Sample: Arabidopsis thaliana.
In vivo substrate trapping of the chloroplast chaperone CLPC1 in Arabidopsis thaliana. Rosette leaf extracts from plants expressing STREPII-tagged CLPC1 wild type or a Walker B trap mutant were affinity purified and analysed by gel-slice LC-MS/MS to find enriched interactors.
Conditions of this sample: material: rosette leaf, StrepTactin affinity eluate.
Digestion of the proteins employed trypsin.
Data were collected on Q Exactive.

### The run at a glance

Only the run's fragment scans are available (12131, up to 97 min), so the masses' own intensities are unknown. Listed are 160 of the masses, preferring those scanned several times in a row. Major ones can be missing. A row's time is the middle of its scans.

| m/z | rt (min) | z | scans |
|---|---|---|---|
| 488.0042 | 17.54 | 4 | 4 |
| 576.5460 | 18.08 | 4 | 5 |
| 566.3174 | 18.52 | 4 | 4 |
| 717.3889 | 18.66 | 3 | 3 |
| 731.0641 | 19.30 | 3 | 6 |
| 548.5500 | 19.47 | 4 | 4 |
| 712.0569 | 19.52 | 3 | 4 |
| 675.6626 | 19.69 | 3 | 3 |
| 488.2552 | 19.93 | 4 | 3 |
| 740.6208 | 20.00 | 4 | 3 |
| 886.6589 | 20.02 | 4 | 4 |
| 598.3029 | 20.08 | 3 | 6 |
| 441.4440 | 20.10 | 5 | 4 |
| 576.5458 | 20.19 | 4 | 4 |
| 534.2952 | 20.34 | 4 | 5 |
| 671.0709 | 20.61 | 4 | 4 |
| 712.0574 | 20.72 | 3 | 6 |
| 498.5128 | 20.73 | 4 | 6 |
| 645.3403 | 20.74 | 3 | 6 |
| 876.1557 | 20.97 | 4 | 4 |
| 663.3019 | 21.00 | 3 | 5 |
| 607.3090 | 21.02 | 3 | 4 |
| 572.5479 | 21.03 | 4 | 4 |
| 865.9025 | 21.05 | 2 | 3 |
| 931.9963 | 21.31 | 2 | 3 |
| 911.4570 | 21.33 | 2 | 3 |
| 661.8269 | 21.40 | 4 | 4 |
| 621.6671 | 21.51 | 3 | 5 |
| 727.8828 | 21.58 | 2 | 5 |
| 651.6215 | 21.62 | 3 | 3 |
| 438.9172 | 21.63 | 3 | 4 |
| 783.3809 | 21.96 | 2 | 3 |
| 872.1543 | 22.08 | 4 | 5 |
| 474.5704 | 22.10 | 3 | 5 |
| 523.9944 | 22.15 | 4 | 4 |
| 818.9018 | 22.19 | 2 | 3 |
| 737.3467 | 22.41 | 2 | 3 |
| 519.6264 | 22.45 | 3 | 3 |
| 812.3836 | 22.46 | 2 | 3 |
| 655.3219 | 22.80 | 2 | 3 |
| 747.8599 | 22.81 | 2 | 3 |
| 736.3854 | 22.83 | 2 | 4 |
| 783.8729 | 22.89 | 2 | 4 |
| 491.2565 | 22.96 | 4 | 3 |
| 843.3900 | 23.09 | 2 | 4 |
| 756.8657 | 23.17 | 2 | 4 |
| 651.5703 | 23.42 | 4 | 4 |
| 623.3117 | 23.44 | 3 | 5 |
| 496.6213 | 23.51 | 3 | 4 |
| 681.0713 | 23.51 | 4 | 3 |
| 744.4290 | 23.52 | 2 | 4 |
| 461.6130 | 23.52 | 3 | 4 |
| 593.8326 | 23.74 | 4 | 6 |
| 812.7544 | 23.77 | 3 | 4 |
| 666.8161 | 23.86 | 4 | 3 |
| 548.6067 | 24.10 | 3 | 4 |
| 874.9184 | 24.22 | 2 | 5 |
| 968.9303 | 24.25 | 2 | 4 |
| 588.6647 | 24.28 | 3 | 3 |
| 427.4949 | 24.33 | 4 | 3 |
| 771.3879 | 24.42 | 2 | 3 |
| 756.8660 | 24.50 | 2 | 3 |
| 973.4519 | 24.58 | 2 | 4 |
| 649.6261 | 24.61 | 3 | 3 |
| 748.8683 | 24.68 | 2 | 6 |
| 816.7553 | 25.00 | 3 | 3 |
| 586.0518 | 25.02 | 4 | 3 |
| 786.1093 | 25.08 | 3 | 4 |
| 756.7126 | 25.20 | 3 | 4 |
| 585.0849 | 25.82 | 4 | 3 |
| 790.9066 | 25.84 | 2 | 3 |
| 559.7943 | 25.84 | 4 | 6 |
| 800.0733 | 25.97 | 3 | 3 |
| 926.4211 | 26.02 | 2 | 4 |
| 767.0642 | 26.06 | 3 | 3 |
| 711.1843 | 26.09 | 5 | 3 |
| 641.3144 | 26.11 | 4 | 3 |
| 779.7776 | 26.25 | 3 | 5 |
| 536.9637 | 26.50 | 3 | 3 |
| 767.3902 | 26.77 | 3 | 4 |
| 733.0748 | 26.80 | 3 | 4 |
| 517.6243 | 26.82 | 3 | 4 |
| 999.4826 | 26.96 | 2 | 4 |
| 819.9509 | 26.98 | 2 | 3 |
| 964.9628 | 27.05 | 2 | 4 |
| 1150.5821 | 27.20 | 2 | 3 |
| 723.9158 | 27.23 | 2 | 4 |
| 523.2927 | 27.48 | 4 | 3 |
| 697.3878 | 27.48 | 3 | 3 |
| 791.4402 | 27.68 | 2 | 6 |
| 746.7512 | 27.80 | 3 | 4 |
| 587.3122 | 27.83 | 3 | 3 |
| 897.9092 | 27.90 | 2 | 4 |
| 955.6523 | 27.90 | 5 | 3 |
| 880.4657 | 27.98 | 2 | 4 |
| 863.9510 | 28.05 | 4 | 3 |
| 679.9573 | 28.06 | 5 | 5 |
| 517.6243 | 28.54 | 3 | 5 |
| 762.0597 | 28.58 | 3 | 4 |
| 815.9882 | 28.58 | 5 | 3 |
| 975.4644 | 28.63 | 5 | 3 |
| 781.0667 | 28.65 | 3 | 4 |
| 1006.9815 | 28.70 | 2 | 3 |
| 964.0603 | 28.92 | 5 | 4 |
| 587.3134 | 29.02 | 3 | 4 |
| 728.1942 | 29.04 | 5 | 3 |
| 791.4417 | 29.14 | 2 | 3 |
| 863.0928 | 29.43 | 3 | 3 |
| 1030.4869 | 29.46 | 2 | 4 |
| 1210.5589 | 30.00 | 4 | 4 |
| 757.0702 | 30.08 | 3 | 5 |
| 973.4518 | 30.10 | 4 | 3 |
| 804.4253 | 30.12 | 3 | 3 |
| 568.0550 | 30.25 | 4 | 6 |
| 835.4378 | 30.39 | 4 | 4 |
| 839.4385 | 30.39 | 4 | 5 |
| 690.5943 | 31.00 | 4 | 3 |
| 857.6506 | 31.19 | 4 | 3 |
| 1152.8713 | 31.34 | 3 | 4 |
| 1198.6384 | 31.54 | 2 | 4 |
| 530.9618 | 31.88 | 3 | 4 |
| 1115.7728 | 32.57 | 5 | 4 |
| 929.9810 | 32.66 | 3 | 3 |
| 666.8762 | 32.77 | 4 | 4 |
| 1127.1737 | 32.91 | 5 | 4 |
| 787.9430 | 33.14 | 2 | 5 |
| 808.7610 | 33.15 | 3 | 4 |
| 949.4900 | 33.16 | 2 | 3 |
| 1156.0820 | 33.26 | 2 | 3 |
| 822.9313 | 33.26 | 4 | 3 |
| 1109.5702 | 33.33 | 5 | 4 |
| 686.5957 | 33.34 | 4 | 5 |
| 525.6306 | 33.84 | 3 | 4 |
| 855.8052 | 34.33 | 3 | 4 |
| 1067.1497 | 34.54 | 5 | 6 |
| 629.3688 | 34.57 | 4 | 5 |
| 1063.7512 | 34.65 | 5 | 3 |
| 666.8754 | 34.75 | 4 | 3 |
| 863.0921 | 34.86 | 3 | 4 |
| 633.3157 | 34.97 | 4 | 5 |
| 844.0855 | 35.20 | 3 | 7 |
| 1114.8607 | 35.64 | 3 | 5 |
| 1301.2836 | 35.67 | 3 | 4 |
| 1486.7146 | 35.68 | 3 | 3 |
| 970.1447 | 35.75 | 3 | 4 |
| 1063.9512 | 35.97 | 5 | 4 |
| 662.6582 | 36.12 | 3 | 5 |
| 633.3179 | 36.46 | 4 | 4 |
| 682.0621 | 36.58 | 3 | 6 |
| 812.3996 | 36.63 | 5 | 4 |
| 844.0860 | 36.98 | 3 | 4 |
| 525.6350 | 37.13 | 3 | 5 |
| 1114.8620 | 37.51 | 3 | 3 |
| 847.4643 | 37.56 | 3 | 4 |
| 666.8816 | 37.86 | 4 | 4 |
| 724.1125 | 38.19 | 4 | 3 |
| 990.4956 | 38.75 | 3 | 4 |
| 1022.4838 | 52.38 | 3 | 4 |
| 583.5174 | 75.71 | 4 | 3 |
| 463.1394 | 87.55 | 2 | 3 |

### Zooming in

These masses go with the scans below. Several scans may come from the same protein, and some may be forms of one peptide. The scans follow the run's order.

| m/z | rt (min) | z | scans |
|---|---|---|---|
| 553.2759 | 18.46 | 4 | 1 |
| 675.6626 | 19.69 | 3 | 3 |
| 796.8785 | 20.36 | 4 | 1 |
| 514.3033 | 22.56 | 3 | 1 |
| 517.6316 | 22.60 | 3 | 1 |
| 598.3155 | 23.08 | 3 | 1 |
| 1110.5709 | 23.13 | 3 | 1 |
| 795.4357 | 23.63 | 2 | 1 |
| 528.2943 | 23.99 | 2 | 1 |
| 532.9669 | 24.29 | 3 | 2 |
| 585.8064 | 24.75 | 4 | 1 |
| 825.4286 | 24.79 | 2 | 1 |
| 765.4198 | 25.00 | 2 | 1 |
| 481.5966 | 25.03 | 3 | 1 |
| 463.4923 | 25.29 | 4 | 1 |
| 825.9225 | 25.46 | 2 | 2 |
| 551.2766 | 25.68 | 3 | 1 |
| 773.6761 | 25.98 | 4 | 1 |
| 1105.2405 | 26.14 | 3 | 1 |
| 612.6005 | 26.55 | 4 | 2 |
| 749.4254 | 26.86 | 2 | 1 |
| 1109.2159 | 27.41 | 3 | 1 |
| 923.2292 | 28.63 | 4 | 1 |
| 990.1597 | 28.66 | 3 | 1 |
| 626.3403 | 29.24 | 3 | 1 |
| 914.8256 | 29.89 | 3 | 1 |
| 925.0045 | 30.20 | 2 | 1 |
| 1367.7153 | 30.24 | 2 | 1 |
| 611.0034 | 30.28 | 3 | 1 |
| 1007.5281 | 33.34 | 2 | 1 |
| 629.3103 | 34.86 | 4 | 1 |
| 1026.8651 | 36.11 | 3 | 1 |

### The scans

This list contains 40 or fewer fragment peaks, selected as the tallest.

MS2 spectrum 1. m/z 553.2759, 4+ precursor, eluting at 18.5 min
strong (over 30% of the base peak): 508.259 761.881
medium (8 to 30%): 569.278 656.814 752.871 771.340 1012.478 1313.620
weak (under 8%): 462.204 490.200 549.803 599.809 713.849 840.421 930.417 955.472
Rank 1: VVDAM(+15.99)GVPIDGKGALSDHEQR (90%)
Assignments: y4 (569.278); y6 (771.340); y9 (1012.478); y12²⁺ (656.814); y14²⁺ (761.881); y14³⁺ (508.259); b12²⁺ (599.809); y14-H2O²⁺ (752.871)

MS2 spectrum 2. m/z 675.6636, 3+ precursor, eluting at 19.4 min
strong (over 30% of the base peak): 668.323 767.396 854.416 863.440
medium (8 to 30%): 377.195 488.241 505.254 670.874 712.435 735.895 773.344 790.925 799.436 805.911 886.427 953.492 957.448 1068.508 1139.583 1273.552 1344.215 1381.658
Rank 1: DAIDTKNQADSVVYQTEK (90%)
Assignments: y4 (505.254); y5 (668.323); y6 (767.396); y8 (953.492); y9 (1068.508); y12 (1381.658); y14²⁺ (805.911); b8 (886.427); b9 (957.448); y4-NH3 (488.241); y15-H2O²⁺ (854.416)

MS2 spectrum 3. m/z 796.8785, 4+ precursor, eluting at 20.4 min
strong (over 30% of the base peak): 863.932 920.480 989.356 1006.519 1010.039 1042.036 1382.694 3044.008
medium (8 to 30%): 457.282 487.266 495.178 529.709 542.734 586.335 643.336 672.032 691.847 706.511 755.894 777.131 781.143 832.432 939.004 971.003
Rank 1: HFDGSEDNSLAATLSEKPSQTHM(+15.99)VVPSQR (90%)
Assignments: y4 (487.266); y5 (586.335); y7 (832.432); y12 (1382.694); y12²⁺ (691.847); y13²⁺ (755.894); y15²⁺ (863.932); y16²⁺ (920.480); y17²⁺ (971.003); y18²⁺ (1006.519); y19²⁺ (1042.036); b9 (989.356); b9²⁺ (495.178); y17-CH4SO²⁺ (939.004); y19-CH4SO²⁺ (1010.039)

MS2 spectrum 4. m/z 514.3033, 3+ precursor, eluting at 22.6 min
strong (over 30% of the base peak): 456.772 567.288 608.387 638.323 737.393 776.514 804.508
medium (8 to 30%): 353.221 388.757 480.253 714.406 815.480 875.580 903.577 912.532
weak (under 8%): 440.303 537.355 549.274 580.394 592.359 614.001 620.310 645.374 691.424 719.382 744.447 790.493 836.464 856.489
Rank 1: LGIRPAPVVASFSAR (99%)
Assignments: y4 (480.253); y5 (567.288); y6 (638.323); y7 (737.393); y8 (836.464); y14²⁺ (714.406); b4 (440.303); b5 (537.355); b6 (608.387); b7²⁺ (353.221); b8 (804.508); b9 (903.577); y5-H2O (549.274); y6-H2O (620.310); y7-H2O (719.382); a6 (580.394); a8 (776.514); a9 (875.580)

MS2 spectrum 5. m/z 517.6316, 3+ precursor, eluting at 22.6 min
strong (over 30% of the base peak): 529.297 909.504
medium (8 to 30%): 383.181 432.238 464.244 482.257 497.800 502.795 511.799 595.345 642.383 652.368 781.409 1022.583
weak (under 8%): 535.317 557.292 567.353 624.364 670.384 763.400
Rank 1: (-17.03)-QLKELGEKIPGEVK (99%)
Assignments: y4 (432.238); y5 (529.297); y6 (642.383); y10²⁺ (535.317); b4 (482.257); b5 (595.345); b6 (652.368); b7 (781.409); b8 (909.504); b9 (1022.583); b9²⁺ (511.799); y6-H2O (624.364); b4-H2O (464.244); b7-H2O (763.400); b9-H2O²⁺ (502.795); a5 (567.353)

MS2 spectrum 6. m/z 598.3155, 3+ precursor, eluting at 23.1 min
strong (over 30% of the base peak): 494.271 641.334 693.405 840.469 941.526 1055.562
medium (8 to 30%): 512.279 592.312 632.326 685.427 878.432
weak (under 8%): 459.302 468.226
Rank 1: QAVVNPENTFFSVK(+57.02)R (40%)
Assignments: y3 (459.302); y5 (693.405); y6 (840.469); y7 (941.526); y8 (1055.562); y10²⁺ (641.334); b5 (512.279); y10-H2O²⁺ (632.326); b5-H2O (494.271); precursor-H2O³⁺ (592.312)

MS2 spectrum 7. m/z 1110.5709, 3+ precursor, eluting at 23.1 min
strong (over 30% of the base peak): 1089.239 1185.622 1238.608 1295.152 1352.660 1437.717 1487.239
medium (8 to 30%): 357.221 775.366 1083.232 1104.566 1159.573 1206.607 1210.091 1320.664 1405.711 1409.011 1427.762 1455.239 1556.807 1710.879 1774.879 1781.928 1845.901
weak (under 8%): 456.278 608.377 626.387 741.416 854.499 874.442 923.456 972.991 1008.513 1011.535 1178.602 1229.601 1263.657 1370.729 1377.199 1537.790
Rank 1: EKVVGIDLGTTNSAVAAM(+15.99)EGGKPTIVTNAEGQR (99%)
Assignments: y7 (775.366); y8 (874.442); y11 (1185.622); y13 (1370.729); y14 (1427.762); y15 (1556.807); y17 (1774.879); y18 (1845.901); y18²⁺ (923.456); y19²⁺ (972.991); y20²⁺ (1008.513); y23²⁺ (1159.573); y24²⁺ (1210.091); y25²⁺ (1238.608); y26²⁺ (1295.152); y27²⁺ (1352.660); y29²⁺ (1437.717); y30²⁺ (1487.239); b4 (456.278); b6 (626.387); b7 (741.416); b8 (854.499); y17-CH4SO (1710.879); y25-CH4SO²⁺ (1206.607); y25-H2O²⁺ (1229.601); y27-CH4SO²⁺ (1320.664); y29-CH4SO²⁺ (1405.711); b6-H2O (608.377); b28-NH3²⁺ (1377.199); precursor-CH4SO³⁺ (1089.239); precursor-H2O³⁺ (1104.566)

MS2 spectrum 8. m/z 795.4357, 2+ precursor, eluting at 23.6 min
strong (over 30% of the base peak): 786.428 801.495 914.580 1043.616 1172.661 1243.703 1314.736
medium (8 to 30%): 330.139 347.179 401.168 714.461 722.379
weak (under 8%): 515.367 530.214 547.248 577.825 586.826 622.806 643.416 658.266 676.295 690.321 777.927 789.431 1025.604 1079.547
Rank 1: QFAAEEISAQVLRK (99%)
Assignments: y4 (515.367); y5 (643.416); y6 (714.461); y7 (801.495); y8 (914.580); y9 (1043.616); y10 (1172.661); y10²⁺ (586.826); y11 (1243.703); y12 (1314.736); b5 (547.248); b6 (676.295); b13²⁺ (722.379); y9-H2O (1025.604); y10-H2O²⁺ (577.825); b3-NH3 (330.139); precursor-H2O²⁺ (786.428); int(AAEE) (401.168)

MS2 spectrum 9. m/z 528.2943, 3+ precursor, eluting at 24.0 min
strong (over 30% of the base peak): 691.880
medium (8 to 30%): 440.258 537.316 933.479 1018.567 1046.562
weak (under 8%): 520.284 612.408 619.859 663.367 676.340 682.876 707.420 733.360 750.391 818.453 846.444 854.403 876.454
Rank 1: SIGSFRLDGIPPAPR (50%); SLGSFRLDGIPPAPR (50%)
Leucine and isoleucine cannot be told apart here.
Assignments, taking the likeliest candidate: y4 (440.258); y5 (537.316); y7 (707.420); y11²⁺ (619.859); y12²⁺ (663.367); y13²⁺ (691.880); b8 (876.454); b9 (933.479); b10 (1046.562); y5-NH3 (520.284); y13-H2O²⁺ (682.876); a10 (1018.567)

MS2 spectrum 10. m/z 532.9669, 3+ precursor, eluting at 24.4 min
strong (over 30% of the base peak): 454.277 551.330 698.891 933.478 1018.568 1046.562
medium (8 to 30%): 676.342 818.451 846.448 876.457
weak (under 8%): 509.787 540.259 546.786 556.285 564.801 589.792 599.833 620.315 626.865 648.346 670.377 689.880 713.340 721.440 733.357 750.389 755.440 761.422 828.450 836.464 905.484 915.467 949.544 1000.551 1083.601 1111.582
Rank 1: SIGSFRLDGIPPAPR(+14.02) (45%); SLGSFRLDGIPPAPR(+14.02) (45%)
Leucine and isoleucine cannot be told apart here.
Assignments, taking the likeliest candidate: y4 (454.277); y5 (551.330); y7 (721.440); y8 (836.464); y9 (949.544); y11²⁺ (626.865); y12²⁺ (670.377); y13²⁺ (698.891); b6 (648.346); b8 (876.457); b9 (933.478); b10 (1046.562); y8-H2O (818.451); y13-H2O²⁺ (689.880); b9-H2O (915.467); a9 (905.484); a10 (1018.568)

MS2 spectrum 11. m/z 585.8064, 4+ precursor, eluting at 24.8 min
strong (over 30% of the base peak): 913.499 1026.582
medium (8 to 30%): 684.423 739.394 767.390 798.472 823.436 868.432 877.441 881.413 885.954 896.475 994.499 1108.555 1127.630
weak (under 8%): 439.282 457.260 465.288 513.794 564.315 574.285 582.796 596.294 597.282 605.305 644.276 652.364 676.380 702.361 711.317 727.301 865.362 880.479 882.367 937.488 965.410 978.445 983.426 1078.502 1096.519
Rank 1: no reliable match

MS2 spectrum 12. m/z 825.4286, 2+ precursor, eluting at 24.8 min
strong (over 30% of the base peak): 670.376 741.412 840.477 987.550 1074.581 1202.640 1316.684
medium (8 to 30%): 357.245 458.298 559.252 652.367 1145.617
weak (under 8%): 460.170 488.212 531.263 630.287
Rank 1: YAVNGASFVAPDTPLK (99%)
Assignments: y3 (357.245); y4 (458.298); y6 (670.376); y7 (741.412); y8 (840.477); y9 (987.550); y10 (1074.581); y11 (1145.617); y12 (1202.640); y13 (1316.684); y6-H2O (652.367); b5-NH3 (488.212); b6-NH3 (559.252)

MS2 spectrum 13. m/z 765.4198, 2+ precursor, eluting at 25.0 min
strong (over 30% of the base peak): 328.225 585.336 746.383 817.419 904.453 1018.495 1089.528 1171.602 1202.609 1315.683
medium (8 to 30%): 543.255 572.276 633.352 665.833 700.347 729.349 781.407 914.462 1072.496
Rank 1: TIILANSAPW(+31.99)INGK (85%)
Assignments: y6 (746.383); y7 (817.419); y8 (904.453); y9 (1018.495); y10 (1089.528); y11 (1202.609); y12 (1315.683); b3 (328.225); y6-NH3 (729.349); y10-NH3 (1072.496); int(PW(+31.99)IN) (543.255)

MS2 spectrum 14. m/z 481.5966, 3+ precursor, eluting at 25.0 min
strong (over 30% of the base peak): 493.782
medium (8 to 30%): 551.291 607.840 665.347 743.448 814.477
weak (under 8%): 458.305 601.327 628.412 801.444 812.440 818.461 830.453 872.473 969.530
Rank 1: LDIDPASITWRR (90%)
Assignments: y6 (818.461); y8²⁺ (493.782); y9²⁺ (551.291); y10²⁺ (607.840); y11²⁺ (665.347); y6-NH3 (801.444); y7-NH3 (872.473); y8-NH3 (969.530)

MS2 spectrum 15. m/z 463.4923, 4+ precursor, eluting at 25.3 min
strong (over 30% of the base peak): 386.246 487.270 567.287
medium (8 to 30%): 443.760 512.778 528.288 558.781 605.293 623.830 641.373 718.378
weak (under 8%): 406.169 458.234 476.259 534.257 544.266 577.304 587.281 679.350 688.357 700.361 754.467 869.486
Rank 1: AKFEELC(+57.02)SDLLDRVR (90%)
Assignments: y6²⁺ (386.246); y7²⁺ (443.760); y8²⁺ (487.270); y9²⁺ (567.287); y10²⁺ (623.830); y11²⁺ (688.357); b4 (476.259); b5 (605.293); b6 (718.378); y4-NH3 (528.288); y5-NH3 (641.373); y6-NH3 (754.467); y7-NH3 (869.486); y9-NH3²⁺ (558.781); y11-H2O²⁺ (679.350); b4-H2O (458.234); b5-H2O (587.281); b6-H2O (700.361); int(KFEE) (534.257)

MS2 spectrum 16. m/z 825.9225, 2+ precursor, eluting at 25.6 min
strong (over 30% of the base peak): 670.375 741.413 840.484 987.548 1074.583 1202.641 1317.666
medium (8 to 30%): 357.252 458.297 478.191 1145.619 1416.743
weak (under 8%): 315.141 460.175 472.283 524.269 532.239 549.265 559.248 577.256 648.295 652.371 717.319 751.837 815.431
Compared with scan 12, the neutral mass is about 0.99 Da heavier. The peaks in common include scan 12's y4, y6, y7, y8, y9, y10, y11 and y12. Moved by the same mass: that scan's y13 to 1317.666.
Rank 1: YAVN(+0.98)GASFVAPDTPLK (99%)
Assignments: y3 (357.252); y4 (458.297); y6 (670.375); y7 (741.413); y8 (840.484); y9 (987.548); y10 (1074.583); y11 (1145.619); y12 (1202.641); y13 (1317.666); y14 (1416.743); b6 (577.256); y6-H2O (652.371); b6-H2O (559.248); a6 (549.265); int(PDTPL) (524.269)

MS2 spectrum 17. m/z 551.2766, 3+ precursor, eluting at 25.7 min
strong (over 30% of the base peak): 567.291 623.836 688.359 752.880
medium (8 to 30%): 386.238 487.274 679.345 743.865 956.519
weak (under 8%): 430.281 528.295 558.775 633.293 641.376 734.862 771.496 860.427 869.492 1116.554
Relative to scan 15, the neutral mass is about 199.13 Da lighter. The peaks in common include that scan's y6²⁺, y8²⁺, y9²⁺, y10²⁺ and y11²⁺.
Rank 1: FEELC(+57.02)SDLLDRVR (99%)
Assignments: y3 (430.281); y6 (771.496); y6²⁺ (386.238); y8²⁺ (487.274); y9²⁺ (567.291); y10²⁺ (623.836); y11²⁺ (688.359); y12²⁺ (752.880); y4-NH3 (528.295); y5-NH3 (641.376); y7-NH3 (869.492); y8-NH3 (956.519); y9-NH3 (1116.554); y9-NH3²⁺ (558.775); y11-H2O²⁺ (679.345); y12-H2O²⁺ (743.865)

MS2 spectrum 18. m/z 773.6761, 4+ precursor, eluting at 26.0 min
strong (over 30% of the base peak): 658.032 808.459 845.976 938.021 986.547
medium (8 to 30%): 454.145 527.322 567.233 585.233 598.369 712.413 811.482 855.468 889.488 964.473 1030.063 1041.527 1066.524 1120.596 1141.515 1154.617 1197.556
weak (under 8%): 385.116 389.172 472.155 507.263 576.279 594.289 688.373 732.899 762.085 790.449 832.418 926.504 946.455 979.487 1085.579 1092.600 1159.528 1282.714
Rank 1: KLDVAPPSPQSPPSPPTLKLDDVNPVGLGR (90%)
Assignments: y6 (598.369); y7 (712.413); y8 (811.482); y9 (926.504); y10 (1041.527); y11 (1154.617); y12 (1282.714); y16²⁺ (845.976); y17²⁺ (889.488); y18²⁺ (938.021); y19²⁺ (986.547); y19³⁺ (658.032); y20²⁺ (1030.063); y22³⁺ (762.085); b5 (527.322); b8 (808.459); b11 (1120.596); y21-NH3²⁺ (1085.579); b8-H2O (790.449); a11 (1092.600); int(PPSPQS) (594.289)

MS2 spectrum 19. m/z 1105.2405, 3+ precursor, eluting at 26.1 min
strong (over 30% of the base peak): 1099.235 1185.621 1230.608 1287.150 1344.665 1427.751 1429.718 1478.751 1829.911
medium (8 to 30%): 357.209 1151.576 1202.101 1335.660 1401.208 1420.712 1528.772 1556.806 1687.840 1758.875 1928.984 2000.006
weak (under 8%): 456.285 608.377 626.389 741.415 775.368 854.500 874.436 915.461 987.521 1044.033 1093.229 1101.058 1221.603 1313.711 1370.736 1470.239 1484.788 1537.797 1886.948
Against scan 7, the neutral mass is about 15.99 Da lighter. The peaks in common include scan 7's b7, b8, y7, y8, y11, y13, y14 and y15. Moved by the same mass, divided by the ion's charge: scan 7's y17 to 1758.875, y18 to 1829.911, y18²⁺ to 915.461, y23²⁺ to 1151.576, y24²⁺ to 1202.101.
Rank 1: EKVVGIDLGTTNSAVAAMEGGKPTIVTNAEGQR (99%)
Assignments: y7 (775.368); y8 (874.436); y9 (987.521); y11 (1185.621); y12 (1313.711); y13 (1370.736); y14 (1427.751); y15 (1556.806); y16 (1687.840); y17 (1758.875); y18 (1829.911); y18²⁺ (915.461); y19 (1928.984); y20 (2000.006); y21²⁺ (1044.033); y22²⁺ (1101.058); y23²⁺ (1151.576); y24²⁺ (1202.101); y25²⁺ (1230.608); y26²⁺ (1287.150); y27²⁺ (1344.665); y28²⁺ (1401.208); y29²⁺ (1429.718); y31²⁺ (1528.772); b3 (357.209); b4 (456.285); b6 (626.389); b7 (741.415); b8 (854.500); b15 (1484.788); b19 (1886.948); y25-H2O²⁺ (1221.603); y27-H2O²⁺ (1335.660); y29-H2O²⁺ (1420.712); y30-H2O²⁺ (1470.239); b6-H2O (608.377); precursor-H2O³⁺ (1099.235)

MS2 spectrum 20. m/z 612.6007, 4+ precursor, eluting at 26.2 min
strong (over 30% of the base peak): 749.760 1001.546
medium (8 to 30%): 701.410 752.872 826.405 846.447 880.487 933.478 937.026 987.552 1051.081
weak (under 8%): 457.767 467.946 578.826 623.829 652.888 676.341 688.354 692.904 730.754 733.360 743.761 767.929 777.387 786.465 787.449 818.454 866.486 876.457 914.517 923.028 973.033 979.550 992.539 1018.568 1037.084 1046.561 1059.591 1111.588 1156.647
Rank 1: SIGSFRLDGIPPAPR(+14.02)GVPQIEVK (20%); SLGSFRLDGIPPAPR(+14.02)GVPQIEVK (20%)
Leucine and isoleucine cannot be told apart here.
Assignments, taking the likeliest candidate: y12²⁺ (652.888); y13²⁺ (701.410); y13³⁺ (467.946); y15²⁺ (786.465); y20³⁺ (730.754); y21³⁺ (749.760); y22³⁺ (787.449); b8 (876.457); b9 (933.478); b10 (1046.561); b16²⁺ (818.454); b20²⁺ (1037.084); y13-NH3²⁺ (692.904); a10 (1018.568)

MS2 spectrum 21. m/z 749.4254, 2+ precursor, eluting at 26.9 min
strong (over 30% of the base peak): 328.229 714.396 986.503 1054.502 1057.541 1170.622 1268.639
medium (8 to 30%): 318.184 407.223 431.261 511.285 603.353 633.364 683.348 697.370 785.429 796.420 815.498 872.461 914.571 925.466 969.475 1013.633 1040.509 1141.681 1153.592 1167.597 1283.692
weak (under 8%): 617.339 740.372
Relative to scan 13, this peptide measures about 31.99 Da lighter. Moved by the same mass: scan 13's y6 to 714.396, y7 to 785.429, y8 to 872.461, y9 to 986.503, y10 to 1057.541.
Rank 1: TIILANSAPWINGK (99%)
Assignments: y4 (431.261); y5 (617.339); y6 (714.396); y7 (785.429); y8 (872.461); y9 (986.503); y10 (1057.541); y11 (1170.622); y6-NH3 (697.370); y9-NH3 (969.475); y10-NH3 (1040.509); y11-NH3 (1153.592)
Likely also present: MPTLEEYGTNLTK, 2+, precursor 748.87. Ions: y7 (796.420); y8 (925.466); y9 (1054.502); y11 (1268.639)

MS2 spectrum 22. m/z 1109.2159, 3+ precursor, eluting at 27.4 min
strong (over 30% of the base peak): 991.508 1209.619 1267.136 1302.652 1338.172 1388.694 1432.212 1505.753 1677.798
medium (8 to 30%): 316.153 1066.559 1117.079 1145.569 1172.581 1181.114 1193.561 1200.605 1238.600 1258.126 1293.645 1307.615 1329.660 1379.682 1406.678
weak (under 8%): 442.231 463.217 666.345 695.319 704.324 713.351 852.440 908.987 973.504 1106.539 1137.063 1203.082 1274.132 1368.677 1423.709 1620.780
Rank 1: SEVFSTAADGQTSVEINVLQGEREFVRDNK (90%)
Assignments: y14²⁺ (852.440); y15²⁺ (908.987); y16²⁺ (973.504); y18²⁺ (1066.559); y19²⁺ (1117.079); y20²⁺ (1181.114); y21²⁺ (1209.619); y22²⁺ (1267.136); y23²⁺ (1302.652); y24²⁺ (1338.172); y25²⁺ (1388.694); y26²⁺ (1432.212); y27²⁺ (1505.753); b3 (316.153); b4 (463.217); y21-H2O²⁺ (1200.605); y22-H2O²⁺ (1258.126); y23-H2O²⁺ (1293.645); y24-NH3²⁺ (1329.660); y25-H2O²⁺ (1379.682); y26-NH3²⁺ (1423.709); b7-H2O (704.324)

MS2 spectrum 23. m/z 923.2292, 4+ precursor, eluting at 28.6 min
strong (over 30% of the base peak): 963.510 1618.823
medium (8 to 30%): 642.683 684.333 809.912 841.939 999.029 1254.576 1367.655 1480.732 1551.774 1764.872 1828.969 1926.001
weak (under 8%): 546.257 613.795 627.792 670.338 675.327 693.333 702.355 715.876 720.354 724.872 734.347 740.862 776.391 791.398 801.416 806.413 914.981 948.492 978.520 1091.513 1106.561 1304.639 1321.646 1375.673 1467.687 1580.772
Rank 1: VNPSSGNLHPTEAYLIAPPIPSLSQSAFVSHYAPK (90%)
Assignments: y6 (702.355); y7 (801.416); y8 (948.492); y10 (1106.561); y12 (1321.646); y15 (1618.823); y15²⁺ (809.912); y17 (1828.969); y17²⁺ (914.981); y18 (1926.001); y18²⁺ (963.510); y18³⁺ (642.683); y19²⁺ (999.029); b13 (1304.639); b14 (1467.687); b14²⁺ (734.347); b15 (1580.772); b17 (1764.872)

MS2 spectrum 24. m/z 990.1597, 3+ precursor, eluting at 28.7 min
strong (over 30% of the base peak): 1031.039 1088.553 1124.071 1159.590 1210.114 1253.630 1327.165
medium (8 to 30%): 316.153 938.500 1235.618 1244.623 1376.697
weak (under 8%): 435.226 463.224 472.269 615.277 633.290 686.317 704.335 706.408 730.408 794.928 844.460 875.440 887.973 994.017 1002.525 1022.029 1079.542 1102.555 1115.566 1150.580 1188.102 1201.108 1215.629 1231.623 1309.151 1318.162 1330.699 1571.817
Against scan 22, the neutral mass is about 357.17 Da lighter. The peaks in common include scan 22's b3 and b4. Shifted by that mass, divided by the ion's charge: that scan's y15²⁺ to 730.408 (y12²⁺ here), y16²⁺ to 794.928 (y13²⁺ here), y18²⁺ to 887.973 (y15²⁺ here), y19²⁺ to 938.500 (y16²⁺ here), y20²⁺ to 1002.525 (y17²⁺ here).
Rank 1: SEVFSTAADGQTSVEINVLQGEREFVR (99%)
Assignments: y12²⁺ (730.408); y13²⁺ (794.928); y14²⁺ (844.460); y15²⁺ (887.973); y16²⁺ (938.500); y17²⁺ (1002.525); y18²⁺ (1031.039); y19²⁺ (1088.553); y20²⁺ (1124.071); y21²⁺ (1159.590); y23²⁺ (1253.630); y24²⁺ (1327.165); y25²⁺ (1376.697); b3 (316.153); b4 (463.224); y7-NH3 (875.440); y13-NH3 (1571.817); y17-NH3²⁺ (994.017); y18-H2O²⁺ (1022.029); y19-H2O²⁺ (1079.542); y20-NH3²⁺ (1115.566); y21-H2O²⁺ (1150.580); y23-H2O²⁺ (1244.623); y24-H2O²⁺ (1318.162); b6-H2O (633.290); a4 (435.226)

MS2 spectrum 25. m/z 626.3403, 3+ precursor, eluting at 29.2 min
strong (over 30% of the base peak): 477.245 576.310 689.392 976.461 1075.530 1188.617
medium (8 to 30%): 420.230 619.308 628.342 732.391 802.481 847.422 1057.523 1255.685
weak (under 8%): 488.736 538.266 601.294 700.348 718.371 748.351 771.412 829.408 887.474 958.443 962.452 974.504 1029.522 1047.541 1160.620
Rank 1: (+27.99)-LSFKDIDEVILVGGSTR (85%)
Assignments: y5 (477.245); y6 (576.310); y7 (689.392); y8 (802.481); b5 (619.308); b6 (732.391); b7 (847.422); b8 (976.461); b8²⁺ (488.736); b9 (1075.530); b9²⁺ (538.266); b10 (1188.617); b5-H2O (601.294); b7-H2O (829.408); b8-H2O (958.443); b9-H2O (1057.523); a9 (1047.541); a10 (1160.620)

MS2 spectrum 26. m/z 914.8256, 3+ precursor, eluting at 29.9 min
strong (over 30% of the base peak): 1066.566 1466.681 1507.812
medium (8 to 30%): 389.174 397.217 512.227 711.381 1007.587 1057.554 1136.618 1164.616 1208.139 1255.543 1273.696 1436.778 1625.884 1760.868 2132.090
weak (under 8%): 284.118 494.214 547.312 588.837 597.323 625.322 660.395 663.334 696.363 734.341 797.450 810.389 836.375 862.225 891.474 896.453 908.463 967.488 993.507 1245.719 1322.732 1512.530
Rank 1: EVVSPVPADIDIANSVEPLHISEIAK (90%)
Assignments: y5 (547.312); y6 (660.395); y7 (797.450); y9 (1007.587); y10 (1136.618); y12 (1322.732); y13 (1436.778); y14 (1507.812); y20 (2132.090); y20²⁺ (1066.566); y22²⁺ (1164.616); y23²⁺ (1208.139); y20-H2O²⁺ (1057.554); int(PADIDI) (625.322)

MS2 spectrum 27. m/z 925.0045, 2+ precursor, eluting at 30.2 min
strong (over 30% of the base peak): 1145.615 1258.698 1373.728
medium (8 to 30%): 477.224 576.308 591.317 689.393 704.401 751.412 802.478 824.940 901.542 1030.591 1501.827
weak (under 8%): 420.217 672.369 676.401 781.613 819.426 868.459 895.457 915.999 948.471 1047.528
Against scan 25, this peptide measures about 28.00 Da lighter. The peaks in common include scan 25's y6, y7 and y8. Shifted by that mass: that scan's b5 to 591.317, b6 to 704.401, b7 to 819.426, b8 to 948.471, b9 to 1047.528.
Rank 1: LSFKDIDEVILVGGSTR (99%)
Assignments: y4 (420.217); y6 (576.308); y7 (689.393); y8 (802.478); y9 (901.542); y10 (1030.591); y11 (1145.615); y12 (1258.698); y13 (1373.728); y14 (1501.827); y14²⁺ (751.412); y15²⁺ (824.940); y16²⁺ (868.459); b5 (591.317); b6 (704.401); b7 (819.426); b8 (948.471); b9 (1047.528); y7-NH3 (672.369); a6 (676.401); precursor-H2O²⁺ (915.999)

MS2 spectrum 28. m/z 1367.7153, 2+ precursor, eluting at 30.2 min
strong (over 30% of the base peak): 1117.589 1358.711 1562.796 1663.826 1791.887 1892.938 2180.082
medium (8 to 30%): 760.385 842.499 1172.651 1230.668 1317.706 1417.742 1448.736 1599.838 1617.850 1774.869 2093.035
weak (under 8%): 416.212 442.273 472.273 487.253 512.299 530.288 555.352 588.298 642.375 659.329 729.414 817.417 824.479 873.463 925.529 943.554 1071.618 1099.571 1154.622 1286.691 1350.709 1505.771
Rank 1: AKIELSSLTQTNMSLPFITATADGPK (99%)
Assignments: y4 (416.212); y5 (487.253); y6 (588.298); y7 (659.329); y8 (760.385); y9 (873.463); y11 (1117.589); y12 (1230.668); y13 (1317.706); y14 (1448.736); y15 (1562.796); y16 (1663.826); y17 (1791.887); y18 (1892.938); y20 (2093.035); y21 (2180.082); b4 (442.273); b5 (555.352); b6 (642.375); b7 (729.414); b8 (842.499); b9 (943.554); b10 (1071.618); b11 (1172.651); b12 (1286.691); b13 (1417.742); b15 (1617.850); y11-H2O (1099.571); y17-NH3 (1774.869); b8-H2O (824.479); b9-H2O (925.529); b11-H2O (1154.622); b15-H2O (1599.838); precursor-H2O²⁺ (1358.711)

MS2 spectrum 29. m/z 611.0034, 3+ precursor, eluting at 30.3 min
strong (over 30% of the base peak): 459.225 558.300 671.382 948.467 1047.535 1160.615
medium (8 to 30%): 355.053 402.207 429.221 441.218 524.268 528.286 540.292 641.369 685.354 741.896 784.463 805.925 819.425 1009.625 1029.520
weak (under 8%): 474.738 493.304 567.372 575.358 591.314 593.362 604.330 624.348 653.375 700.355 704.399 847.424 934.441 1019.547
Relative to scan 27, this peptide measures about 18.01 Da lighter. The peaks in common include that scan's b5, b6, b7, b8 and b9. Moved by the same mass: scan 27's y4 to 402.207, y6 to 558.300, y7 to 671.382, y8 to 784.463.
Rank 1: LSFKDIDEVILVGGST(-18.01)R (70%); LSFKDIDEVILVGGS(-18.01)TR (20%)
The site of the modification is ambiguous.
Assignments, taking the likeliest candidate: y4 (402.207); y5 (459.225); y6 (558.300); y7 (671.382); y8 (784.463); b5 (591.314); b6 (704.399); b7 (819.425); b8 (948.467); b8²⁺ (474.738); b9 (1047.535); b9²⁺ (524.268); b10 (1160.615); y5-H2O (441.218); y6-H2O (540.292); y7-H2O (653.375); b9-H2O (1029.520); a9 (1019.547)

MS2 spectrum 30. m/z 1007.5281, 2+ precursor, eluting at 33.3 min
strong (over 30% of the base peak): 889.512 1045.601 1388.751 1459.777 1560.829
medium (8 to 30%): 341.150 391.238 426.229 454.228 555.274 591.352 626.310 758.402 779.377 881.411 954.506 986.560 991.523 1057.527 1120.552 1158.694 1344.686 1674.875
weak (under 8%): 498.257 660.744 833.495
Rank 1: AGDPITADDLGVGGALTVLMK (90%)
Assignments: y3 (391.238); y5 (591.352); y9 (889.512); y11 (1045.601); y12 (1158.694); y14 (1388.751); y15 (1459.777); y16 (1560.829); b4 (341.150); b5 (454.228); b6 (555.274); b7 (626.310); int(PITAD) (498.257)

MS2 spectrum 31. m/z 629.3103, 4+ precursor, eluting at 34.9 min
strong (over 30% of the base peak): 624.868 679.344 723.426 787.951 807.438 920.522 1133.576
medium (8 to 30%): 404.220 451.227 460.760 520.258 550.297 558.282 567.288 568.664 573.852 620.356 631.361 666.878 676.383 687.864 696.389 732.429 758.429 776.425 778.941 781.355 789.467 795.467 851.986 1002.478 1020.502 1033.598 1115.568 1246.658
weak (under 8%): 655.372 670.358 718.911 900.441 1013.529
Rank 1: not identified

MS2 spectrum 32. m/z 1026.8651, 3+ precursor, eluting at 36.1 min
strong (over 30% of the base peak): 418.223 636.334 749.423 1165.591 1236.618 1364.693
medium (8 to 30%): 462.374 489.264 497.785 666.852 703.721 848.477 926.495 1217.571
Rank 1: VVSVGDGIAQVYGLNEIQAGEMVLFAN(+0.98)GVK (85%)
Assignments: y4 (418.223); y5 (489.264); y6 (636.334); y7 (749.423); y8 (848.477); y11 (1165.591); y12 (1236.618); y13 (1364.693); b10 (926.495)

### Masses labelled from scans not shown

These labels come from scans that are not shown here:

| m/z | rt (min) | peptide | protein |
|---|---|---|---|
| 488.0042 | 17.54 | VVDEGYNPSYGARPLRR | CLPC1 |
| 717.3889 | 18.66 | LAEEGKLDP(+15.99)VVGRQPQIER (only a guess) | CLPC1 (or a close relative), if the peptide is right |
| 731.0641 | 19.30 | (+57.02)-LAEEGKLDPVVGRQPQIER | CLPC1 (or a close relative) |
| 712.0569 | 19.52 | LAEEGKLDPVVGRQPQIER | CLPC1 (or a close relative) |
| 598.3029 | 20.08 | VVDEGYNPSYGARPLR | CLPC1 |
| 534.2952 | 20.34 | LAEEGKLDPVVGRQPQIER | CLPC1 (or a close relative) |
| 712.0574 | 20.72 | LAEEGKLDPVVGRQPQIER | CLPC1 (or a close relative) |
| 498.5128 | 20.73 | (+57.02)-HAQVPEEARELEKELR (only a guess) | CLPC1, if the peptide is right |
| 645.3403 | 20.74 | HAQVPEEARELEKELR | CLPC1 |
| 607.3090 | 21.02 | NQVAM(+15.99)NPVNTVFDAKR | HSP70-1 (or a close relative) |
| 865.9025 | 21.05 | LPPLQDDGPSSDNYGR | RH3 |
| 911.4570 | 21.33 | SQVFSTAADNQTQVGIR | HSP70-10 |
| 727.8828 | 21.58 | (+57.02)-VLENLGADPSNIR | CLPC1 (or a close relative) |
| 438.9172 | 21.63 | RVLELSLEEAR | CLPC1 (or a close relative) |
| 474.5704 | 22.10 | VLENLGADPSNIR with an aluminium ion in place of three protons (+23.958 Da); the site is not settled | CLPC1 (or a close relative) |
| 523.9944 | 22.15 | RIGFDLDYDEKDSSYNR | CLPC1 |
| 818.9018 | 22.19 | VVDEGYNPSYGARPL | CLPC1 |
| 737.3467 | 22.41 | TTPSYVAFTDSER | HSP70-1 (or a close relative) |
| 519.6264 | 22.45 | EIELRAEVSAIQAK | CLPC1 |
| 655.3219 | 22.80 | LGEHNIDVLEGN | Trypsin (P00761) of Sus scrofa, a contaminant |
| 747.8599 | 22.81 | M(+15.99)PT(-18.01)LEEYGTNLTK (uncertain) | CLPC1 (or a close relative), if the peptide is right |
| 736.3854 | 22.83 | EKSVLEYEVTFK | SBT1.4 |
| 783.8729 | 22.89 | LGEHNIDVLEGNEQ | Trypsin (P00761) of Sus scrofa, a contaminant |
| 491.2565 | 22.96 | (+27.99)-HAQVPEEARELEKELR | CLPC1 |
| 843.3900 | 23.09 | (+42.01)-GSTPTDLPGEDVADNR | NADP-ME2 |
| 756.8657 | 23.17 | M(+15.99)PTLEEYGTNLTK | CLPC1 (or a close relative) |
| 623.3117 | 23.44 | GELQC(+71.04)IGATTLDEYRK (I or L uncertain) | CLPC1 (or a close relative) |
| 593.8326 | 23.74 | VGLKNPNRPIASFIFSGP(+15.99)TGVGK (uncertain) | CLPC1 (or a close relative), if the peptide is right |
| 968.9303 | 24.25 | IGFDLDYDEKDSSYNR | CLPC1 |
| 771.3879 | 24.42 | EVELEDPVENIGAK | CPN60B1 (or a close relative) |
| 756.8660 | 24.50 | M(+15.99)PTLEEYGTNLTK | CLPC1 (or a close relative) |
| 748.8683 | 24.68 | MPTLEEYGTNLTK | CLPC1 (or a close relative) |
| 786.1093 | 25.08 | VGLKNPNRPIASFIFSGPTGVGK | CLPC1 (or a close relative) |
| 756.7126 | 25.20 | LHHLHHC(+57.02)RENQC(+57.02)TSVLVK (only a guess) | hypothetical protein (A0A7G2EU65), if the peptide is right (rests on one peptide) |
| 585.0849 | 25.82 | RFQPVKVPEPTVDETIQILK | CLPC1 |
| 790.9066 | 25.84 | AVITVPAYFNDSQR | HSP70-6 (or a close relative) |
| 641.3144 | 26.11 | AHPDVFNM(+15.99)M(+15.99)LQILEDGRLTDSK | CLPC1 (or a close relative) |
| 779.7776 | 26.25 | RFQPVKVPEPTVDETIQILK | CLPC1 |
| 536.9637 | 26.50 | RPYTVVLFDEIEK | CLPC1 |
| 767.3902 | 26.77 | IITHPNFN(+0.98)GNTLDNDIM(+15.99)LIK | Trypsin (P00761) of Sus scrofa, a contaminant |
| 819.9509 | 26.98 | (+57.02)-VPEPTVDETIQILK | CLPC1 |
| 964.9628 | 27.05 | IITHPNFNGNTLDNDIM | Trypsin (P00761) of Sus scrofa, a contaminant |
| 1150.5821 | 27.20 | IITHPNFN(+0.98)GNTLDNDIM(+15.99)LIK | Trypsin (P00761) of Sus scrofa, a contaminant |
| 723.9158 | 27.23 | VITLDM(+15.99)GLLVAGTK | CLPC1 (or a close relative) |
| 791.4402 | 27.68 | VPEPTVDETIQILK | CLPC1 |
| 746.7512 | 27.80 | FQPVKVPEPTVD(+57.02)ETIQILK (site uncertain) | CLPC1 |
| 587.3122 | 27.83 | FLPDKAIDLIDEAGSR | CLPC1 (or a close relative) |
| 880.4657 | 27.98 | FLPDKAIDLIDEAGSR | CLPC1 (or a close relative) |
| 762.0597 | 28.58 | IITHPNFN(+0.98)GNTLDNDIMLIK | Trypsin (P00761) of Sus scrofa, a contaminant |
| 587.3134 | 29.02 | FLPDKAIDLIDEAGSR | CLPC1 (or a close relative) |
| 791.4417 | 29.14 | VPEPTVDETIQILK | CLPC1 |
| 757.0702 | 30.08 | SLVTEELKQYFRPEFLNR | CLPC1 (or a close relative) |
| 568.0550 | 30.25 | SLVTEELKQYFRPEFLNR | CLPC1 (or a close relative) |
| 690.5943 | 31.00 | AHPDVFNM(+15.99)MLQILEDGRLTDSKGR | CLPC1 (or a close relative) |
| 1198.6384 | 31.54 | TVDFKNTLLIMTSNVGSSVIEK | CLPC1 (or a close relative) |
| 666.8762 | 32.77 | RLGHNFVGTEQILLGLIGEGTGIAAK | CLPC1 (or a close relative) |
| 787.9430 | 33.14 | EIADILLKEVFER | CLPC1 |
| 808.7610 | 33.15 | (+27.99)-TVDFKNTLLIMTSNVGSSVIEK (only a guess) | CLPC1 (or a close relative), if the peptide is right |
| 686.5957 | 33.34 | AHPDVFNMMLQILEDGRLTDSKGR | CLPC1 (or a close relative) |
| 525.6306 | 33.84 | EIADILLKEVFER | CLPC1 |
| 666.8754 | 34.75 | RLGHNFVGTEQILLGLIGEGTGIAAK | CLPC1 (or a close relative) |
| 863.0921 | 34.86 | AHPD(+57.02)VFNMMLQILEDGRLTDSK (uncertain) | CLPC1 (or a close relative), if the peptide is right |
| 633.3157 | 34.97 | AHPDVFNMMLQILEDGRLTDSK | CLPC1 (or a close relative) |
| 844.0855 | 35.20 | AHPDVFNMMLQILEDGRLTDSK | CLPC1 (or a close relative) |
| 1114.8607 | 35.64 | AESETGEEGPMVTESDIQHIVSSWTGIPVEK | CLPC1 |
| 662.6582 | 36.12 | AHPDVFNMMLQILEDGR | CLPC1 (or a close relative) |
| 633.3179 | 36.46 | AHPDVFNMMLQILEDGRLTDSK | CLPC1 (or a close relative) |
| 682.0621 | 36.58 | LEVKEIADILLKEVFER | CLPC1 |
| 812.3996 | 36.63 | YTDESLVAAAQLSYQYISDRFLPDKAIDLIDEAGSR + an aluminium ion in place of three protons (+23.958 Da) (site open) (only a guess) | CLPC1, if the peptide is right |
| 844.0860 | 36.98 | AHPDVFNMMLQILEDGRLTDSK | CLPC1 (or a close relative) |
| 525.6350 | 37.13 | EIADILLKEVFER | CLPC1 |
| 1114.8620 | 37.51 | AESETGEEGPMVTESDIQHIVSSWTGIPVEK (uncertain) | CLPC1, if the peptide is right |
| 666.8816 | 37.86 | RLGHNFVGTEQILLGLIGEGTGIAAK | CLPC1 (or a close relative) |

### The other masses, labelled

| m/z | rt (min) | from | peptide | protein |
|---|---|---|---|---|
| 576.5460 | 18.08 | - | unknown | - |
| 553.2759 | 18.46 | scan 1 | VVDAM(+15.99)GVPIDGKGALSDHEQR | ATPA |
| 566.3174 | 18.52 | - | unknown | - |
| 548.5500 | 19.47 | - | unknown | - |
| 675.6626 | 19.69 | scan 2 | DAIDTKNQADSVVYQTEK | HSP70-6 (or a close relative) |
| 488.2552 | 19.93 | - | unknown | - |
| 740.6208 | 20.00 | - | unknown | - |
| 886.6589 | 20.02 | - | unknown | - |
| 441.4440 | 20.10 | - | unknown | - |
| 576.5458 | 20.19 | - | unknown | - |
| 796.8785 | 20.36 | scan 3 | HFDGSEDNSLAATLSEKPSQTHM(+15.99)VVPSQR | RHM1 |
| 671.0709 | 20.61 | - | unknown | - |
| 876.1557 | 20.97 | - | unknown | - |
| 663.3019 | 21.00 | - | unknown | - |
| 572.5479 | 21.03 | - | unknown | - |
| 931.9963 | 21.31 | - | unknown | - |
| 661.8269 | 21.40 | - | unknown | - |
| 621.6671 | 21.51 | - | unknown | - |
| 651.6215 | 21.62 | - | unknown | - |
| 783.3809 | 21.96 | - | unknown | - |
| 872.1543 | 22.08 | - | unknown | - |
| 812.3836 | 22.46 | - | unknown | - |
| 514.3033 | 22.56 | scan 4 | LGIRPAPVVASFSAR | SBT1.5 |
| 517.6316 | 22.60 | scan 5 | (-17.03)-QLKELGEKIPGEVK | HSP70-6 |
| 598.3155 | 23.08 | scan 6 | QAVVNPENTFFSVK(+57.02)R (only a guess) | HSP70-6 (or a close relative), if the peptide is right |
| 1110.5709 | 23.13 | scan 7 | EKVVGIDLGTTNSAVAAM(+15.99)EGGKPTIVTNAEGQR | HSP70-6 (or a close relative) |
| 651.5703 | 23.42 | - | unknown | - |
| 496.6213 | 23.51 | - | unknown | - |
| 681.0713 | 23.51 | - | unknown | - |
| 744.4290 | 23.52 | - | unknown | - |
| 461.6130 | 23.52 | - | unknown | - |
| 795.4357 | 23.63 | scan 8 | QFAAEEISAQVLRK | HSP70-6 (or a close relative) |
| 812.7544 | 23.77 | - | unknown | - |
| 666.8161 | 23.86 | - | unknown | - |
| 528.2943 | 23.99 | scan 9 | SIGSFRLDGIPPAPR (I or L uncertain) | HSP70-6 (or a close relative) |
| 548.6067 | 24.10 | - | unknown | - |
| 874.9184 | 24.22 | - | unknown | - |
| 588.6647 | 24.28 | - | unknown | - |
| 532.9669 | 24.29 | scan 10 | SIGSFRLDGIPPAPR(+14.02) (I or L uncertain) | HSP70-6 (or a close relative) |
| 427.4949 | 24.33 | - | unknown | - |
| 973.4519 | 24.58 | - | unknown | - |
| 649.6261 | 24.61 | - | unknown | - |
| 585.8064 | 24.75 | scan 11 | unknown | - |
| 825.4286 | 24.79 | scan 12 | YAVNGASFVAPDTPLK | SKS4 |
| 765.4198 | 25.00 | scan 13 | TIILANSAPW(+31.99)INGK | SKS4 |
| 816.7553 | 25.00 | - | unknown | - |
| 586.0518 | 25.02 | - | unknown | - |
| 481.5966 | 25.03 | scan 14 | LDIDPASITWRR | THFS |
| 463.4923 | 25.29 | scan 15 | AKFEELC(+57.02)SDLLDRVR | HSP70-6 |
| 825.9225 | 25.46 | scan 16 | YAVN(+0.98)GASFVAPDTPLK | SKS4 |
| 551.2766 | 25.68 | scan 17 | FEELC(+57.02)SDLLDRVR | HSP70-6 (or a close relative) |
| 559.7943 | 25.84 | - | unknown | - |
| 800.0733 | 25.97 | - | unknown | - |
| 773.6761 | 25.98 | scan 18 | KLDVAPPSPQSPPSPPTLKLDDVNPVGLGR | HCF173 |
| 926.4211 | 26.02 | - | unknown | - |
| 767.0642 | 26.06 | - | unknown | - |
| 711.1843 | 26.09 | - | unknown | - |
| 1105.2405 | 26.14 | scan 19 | EKVVGIDLGTTNSAVAAMEGGKPTIVTNAEGQR | HSP70-6 (or a close relative) |
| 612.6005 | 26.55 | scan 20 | SIGSFRLDGIPPAPR(+14.02)GVPQIEVK (only a guess) | HSP70-6 (or a close relative), if the peptide is right |
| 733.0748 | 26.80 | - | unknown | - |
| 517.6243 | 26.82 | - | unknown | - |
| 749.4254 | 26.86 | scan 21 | TIILANSAPWINGK | SKS4 |
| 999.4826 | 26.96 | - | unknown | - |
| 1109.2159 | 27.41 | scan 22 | SEVFSTAADGQTSVEINVLQGEREFVRDNK | HSP70-6 (or a close relative) |
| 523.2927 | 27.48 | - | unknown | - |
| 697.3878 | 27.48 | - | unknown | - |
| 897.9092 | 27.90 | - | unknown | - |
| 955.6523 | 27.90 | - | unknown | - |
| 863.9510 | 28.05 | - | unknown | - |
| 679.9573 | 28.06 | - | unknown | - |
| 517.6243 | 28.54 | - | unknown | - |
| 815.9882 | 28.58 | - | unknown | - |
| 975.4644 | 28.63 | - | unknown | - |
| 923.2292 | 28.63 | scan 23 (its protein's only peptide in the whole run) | VNPSSGNLHPTEAYLIAPPIPSLSQSAFVSHYAPK | hypothetical protein (A0A7G2DPA7) (rests on one peptide) |
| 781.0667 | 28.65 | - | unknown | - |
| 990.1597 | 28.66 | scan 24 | SEVFSTAADGQTSVEINVLQGEREFVR | HSP70-6 (or a close relative) |
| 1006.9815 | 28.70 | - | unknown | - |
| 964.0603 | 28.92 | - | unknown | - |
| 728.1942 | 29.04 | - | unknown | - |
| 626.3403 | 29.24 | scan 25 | (+27.99)-LSFKDIDEVILVGGSTR | HSP70-6 (or a close relative) |
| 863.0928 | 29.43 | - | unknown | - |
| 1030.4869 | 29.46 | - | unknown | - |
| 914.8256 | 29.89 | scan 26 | EVVSPVPADIDIANSVEPLHISEIAK | THFS |
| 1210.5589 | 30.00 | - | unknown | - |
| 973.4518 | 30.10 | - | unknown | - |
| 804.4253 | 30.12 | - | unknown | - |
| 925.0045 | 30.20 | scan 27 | LSFKDIDEVILVGGSTR | HSP70-6 (or a close relative) |
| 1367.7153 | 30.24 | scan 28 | AKIELSSLTQTNMSLPFITATADGPK | HSP70-6 (or a close relative) |
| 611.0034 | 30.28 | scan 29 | LSFKDIDEVILVGGST(-18.01)R (site uncertain) | HSP70-6 (or a close relative) |
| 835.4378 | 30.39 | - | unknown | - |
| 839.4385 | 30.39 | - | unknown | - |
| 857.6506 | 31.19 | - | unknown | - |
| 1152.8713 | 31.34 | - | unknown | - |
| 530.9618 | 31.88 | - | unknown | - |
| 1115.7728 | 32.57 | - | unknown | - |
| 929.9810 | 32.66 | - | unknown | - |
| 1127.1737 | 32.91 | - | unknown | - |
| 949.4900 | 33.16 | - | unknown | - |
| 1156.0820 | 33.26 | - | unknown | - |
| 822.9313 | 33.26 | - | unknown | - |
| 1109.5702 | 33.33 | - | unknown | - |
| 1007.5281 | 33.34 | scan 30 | AGDPITADDLGVGGALTVLMK | THFS |
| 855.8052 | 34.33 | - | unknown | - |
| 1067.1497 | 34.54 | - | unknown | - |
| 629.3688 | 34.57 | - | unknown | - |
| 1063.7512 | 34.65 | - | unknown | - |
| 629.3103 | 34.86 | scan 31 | unknown | - |
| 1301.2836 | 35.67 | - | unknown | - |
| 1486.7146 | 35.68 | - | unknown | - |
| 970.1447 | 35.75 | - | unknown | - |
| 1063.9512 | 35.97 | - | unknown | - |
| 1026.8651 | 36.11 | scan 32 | VVSVGDGIAQVYGLNEIQAGEMVLFAN(+0.98)GVK | ATPA |
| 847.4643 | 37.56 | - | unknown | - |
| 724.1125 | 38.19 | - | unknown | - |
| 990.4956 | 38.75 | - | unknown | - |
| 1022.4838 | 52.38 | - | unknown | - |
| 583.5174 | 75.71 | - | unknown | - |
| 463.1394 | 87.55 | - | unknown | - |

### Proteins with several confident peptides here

- Scans 1 and 32: 2 peptides of ATP synthase subunit alpha, mitochondrial (ATPA, P92549). These scans cover residues 33-62 and 109-129 of its 507 residues.
- Scans 2, 5, 7, 8, 9, 10, 15, 17, 19, 22, 24, 25, 27, 28 and 29: 11 peptides of Heat shock 70 kDa protein 6, chloroplastic (HSP70-6, Q9STW6). These scans cover residues 78-110, 185-198, 340-365, 374-388, 400-416, 494-538 and 602-633 of its 718 residues. 9 of the peptides could also come from a close relative. Scans 6 and 20 may belong here too.
- Scans 12, 13, 16 and 21: 2 peptides of At4g22010 (SKS4, O65449). These scans cover residues 348-361 and 364-379 of its 541 residues.
- Scans 14, 26 and 30: 3 peptides of Formate--tetrahydrofolate ligase (THFS, Q9SPK5). These scans cover residues 9-34, 220-231 and 295-315 of its 634 residues.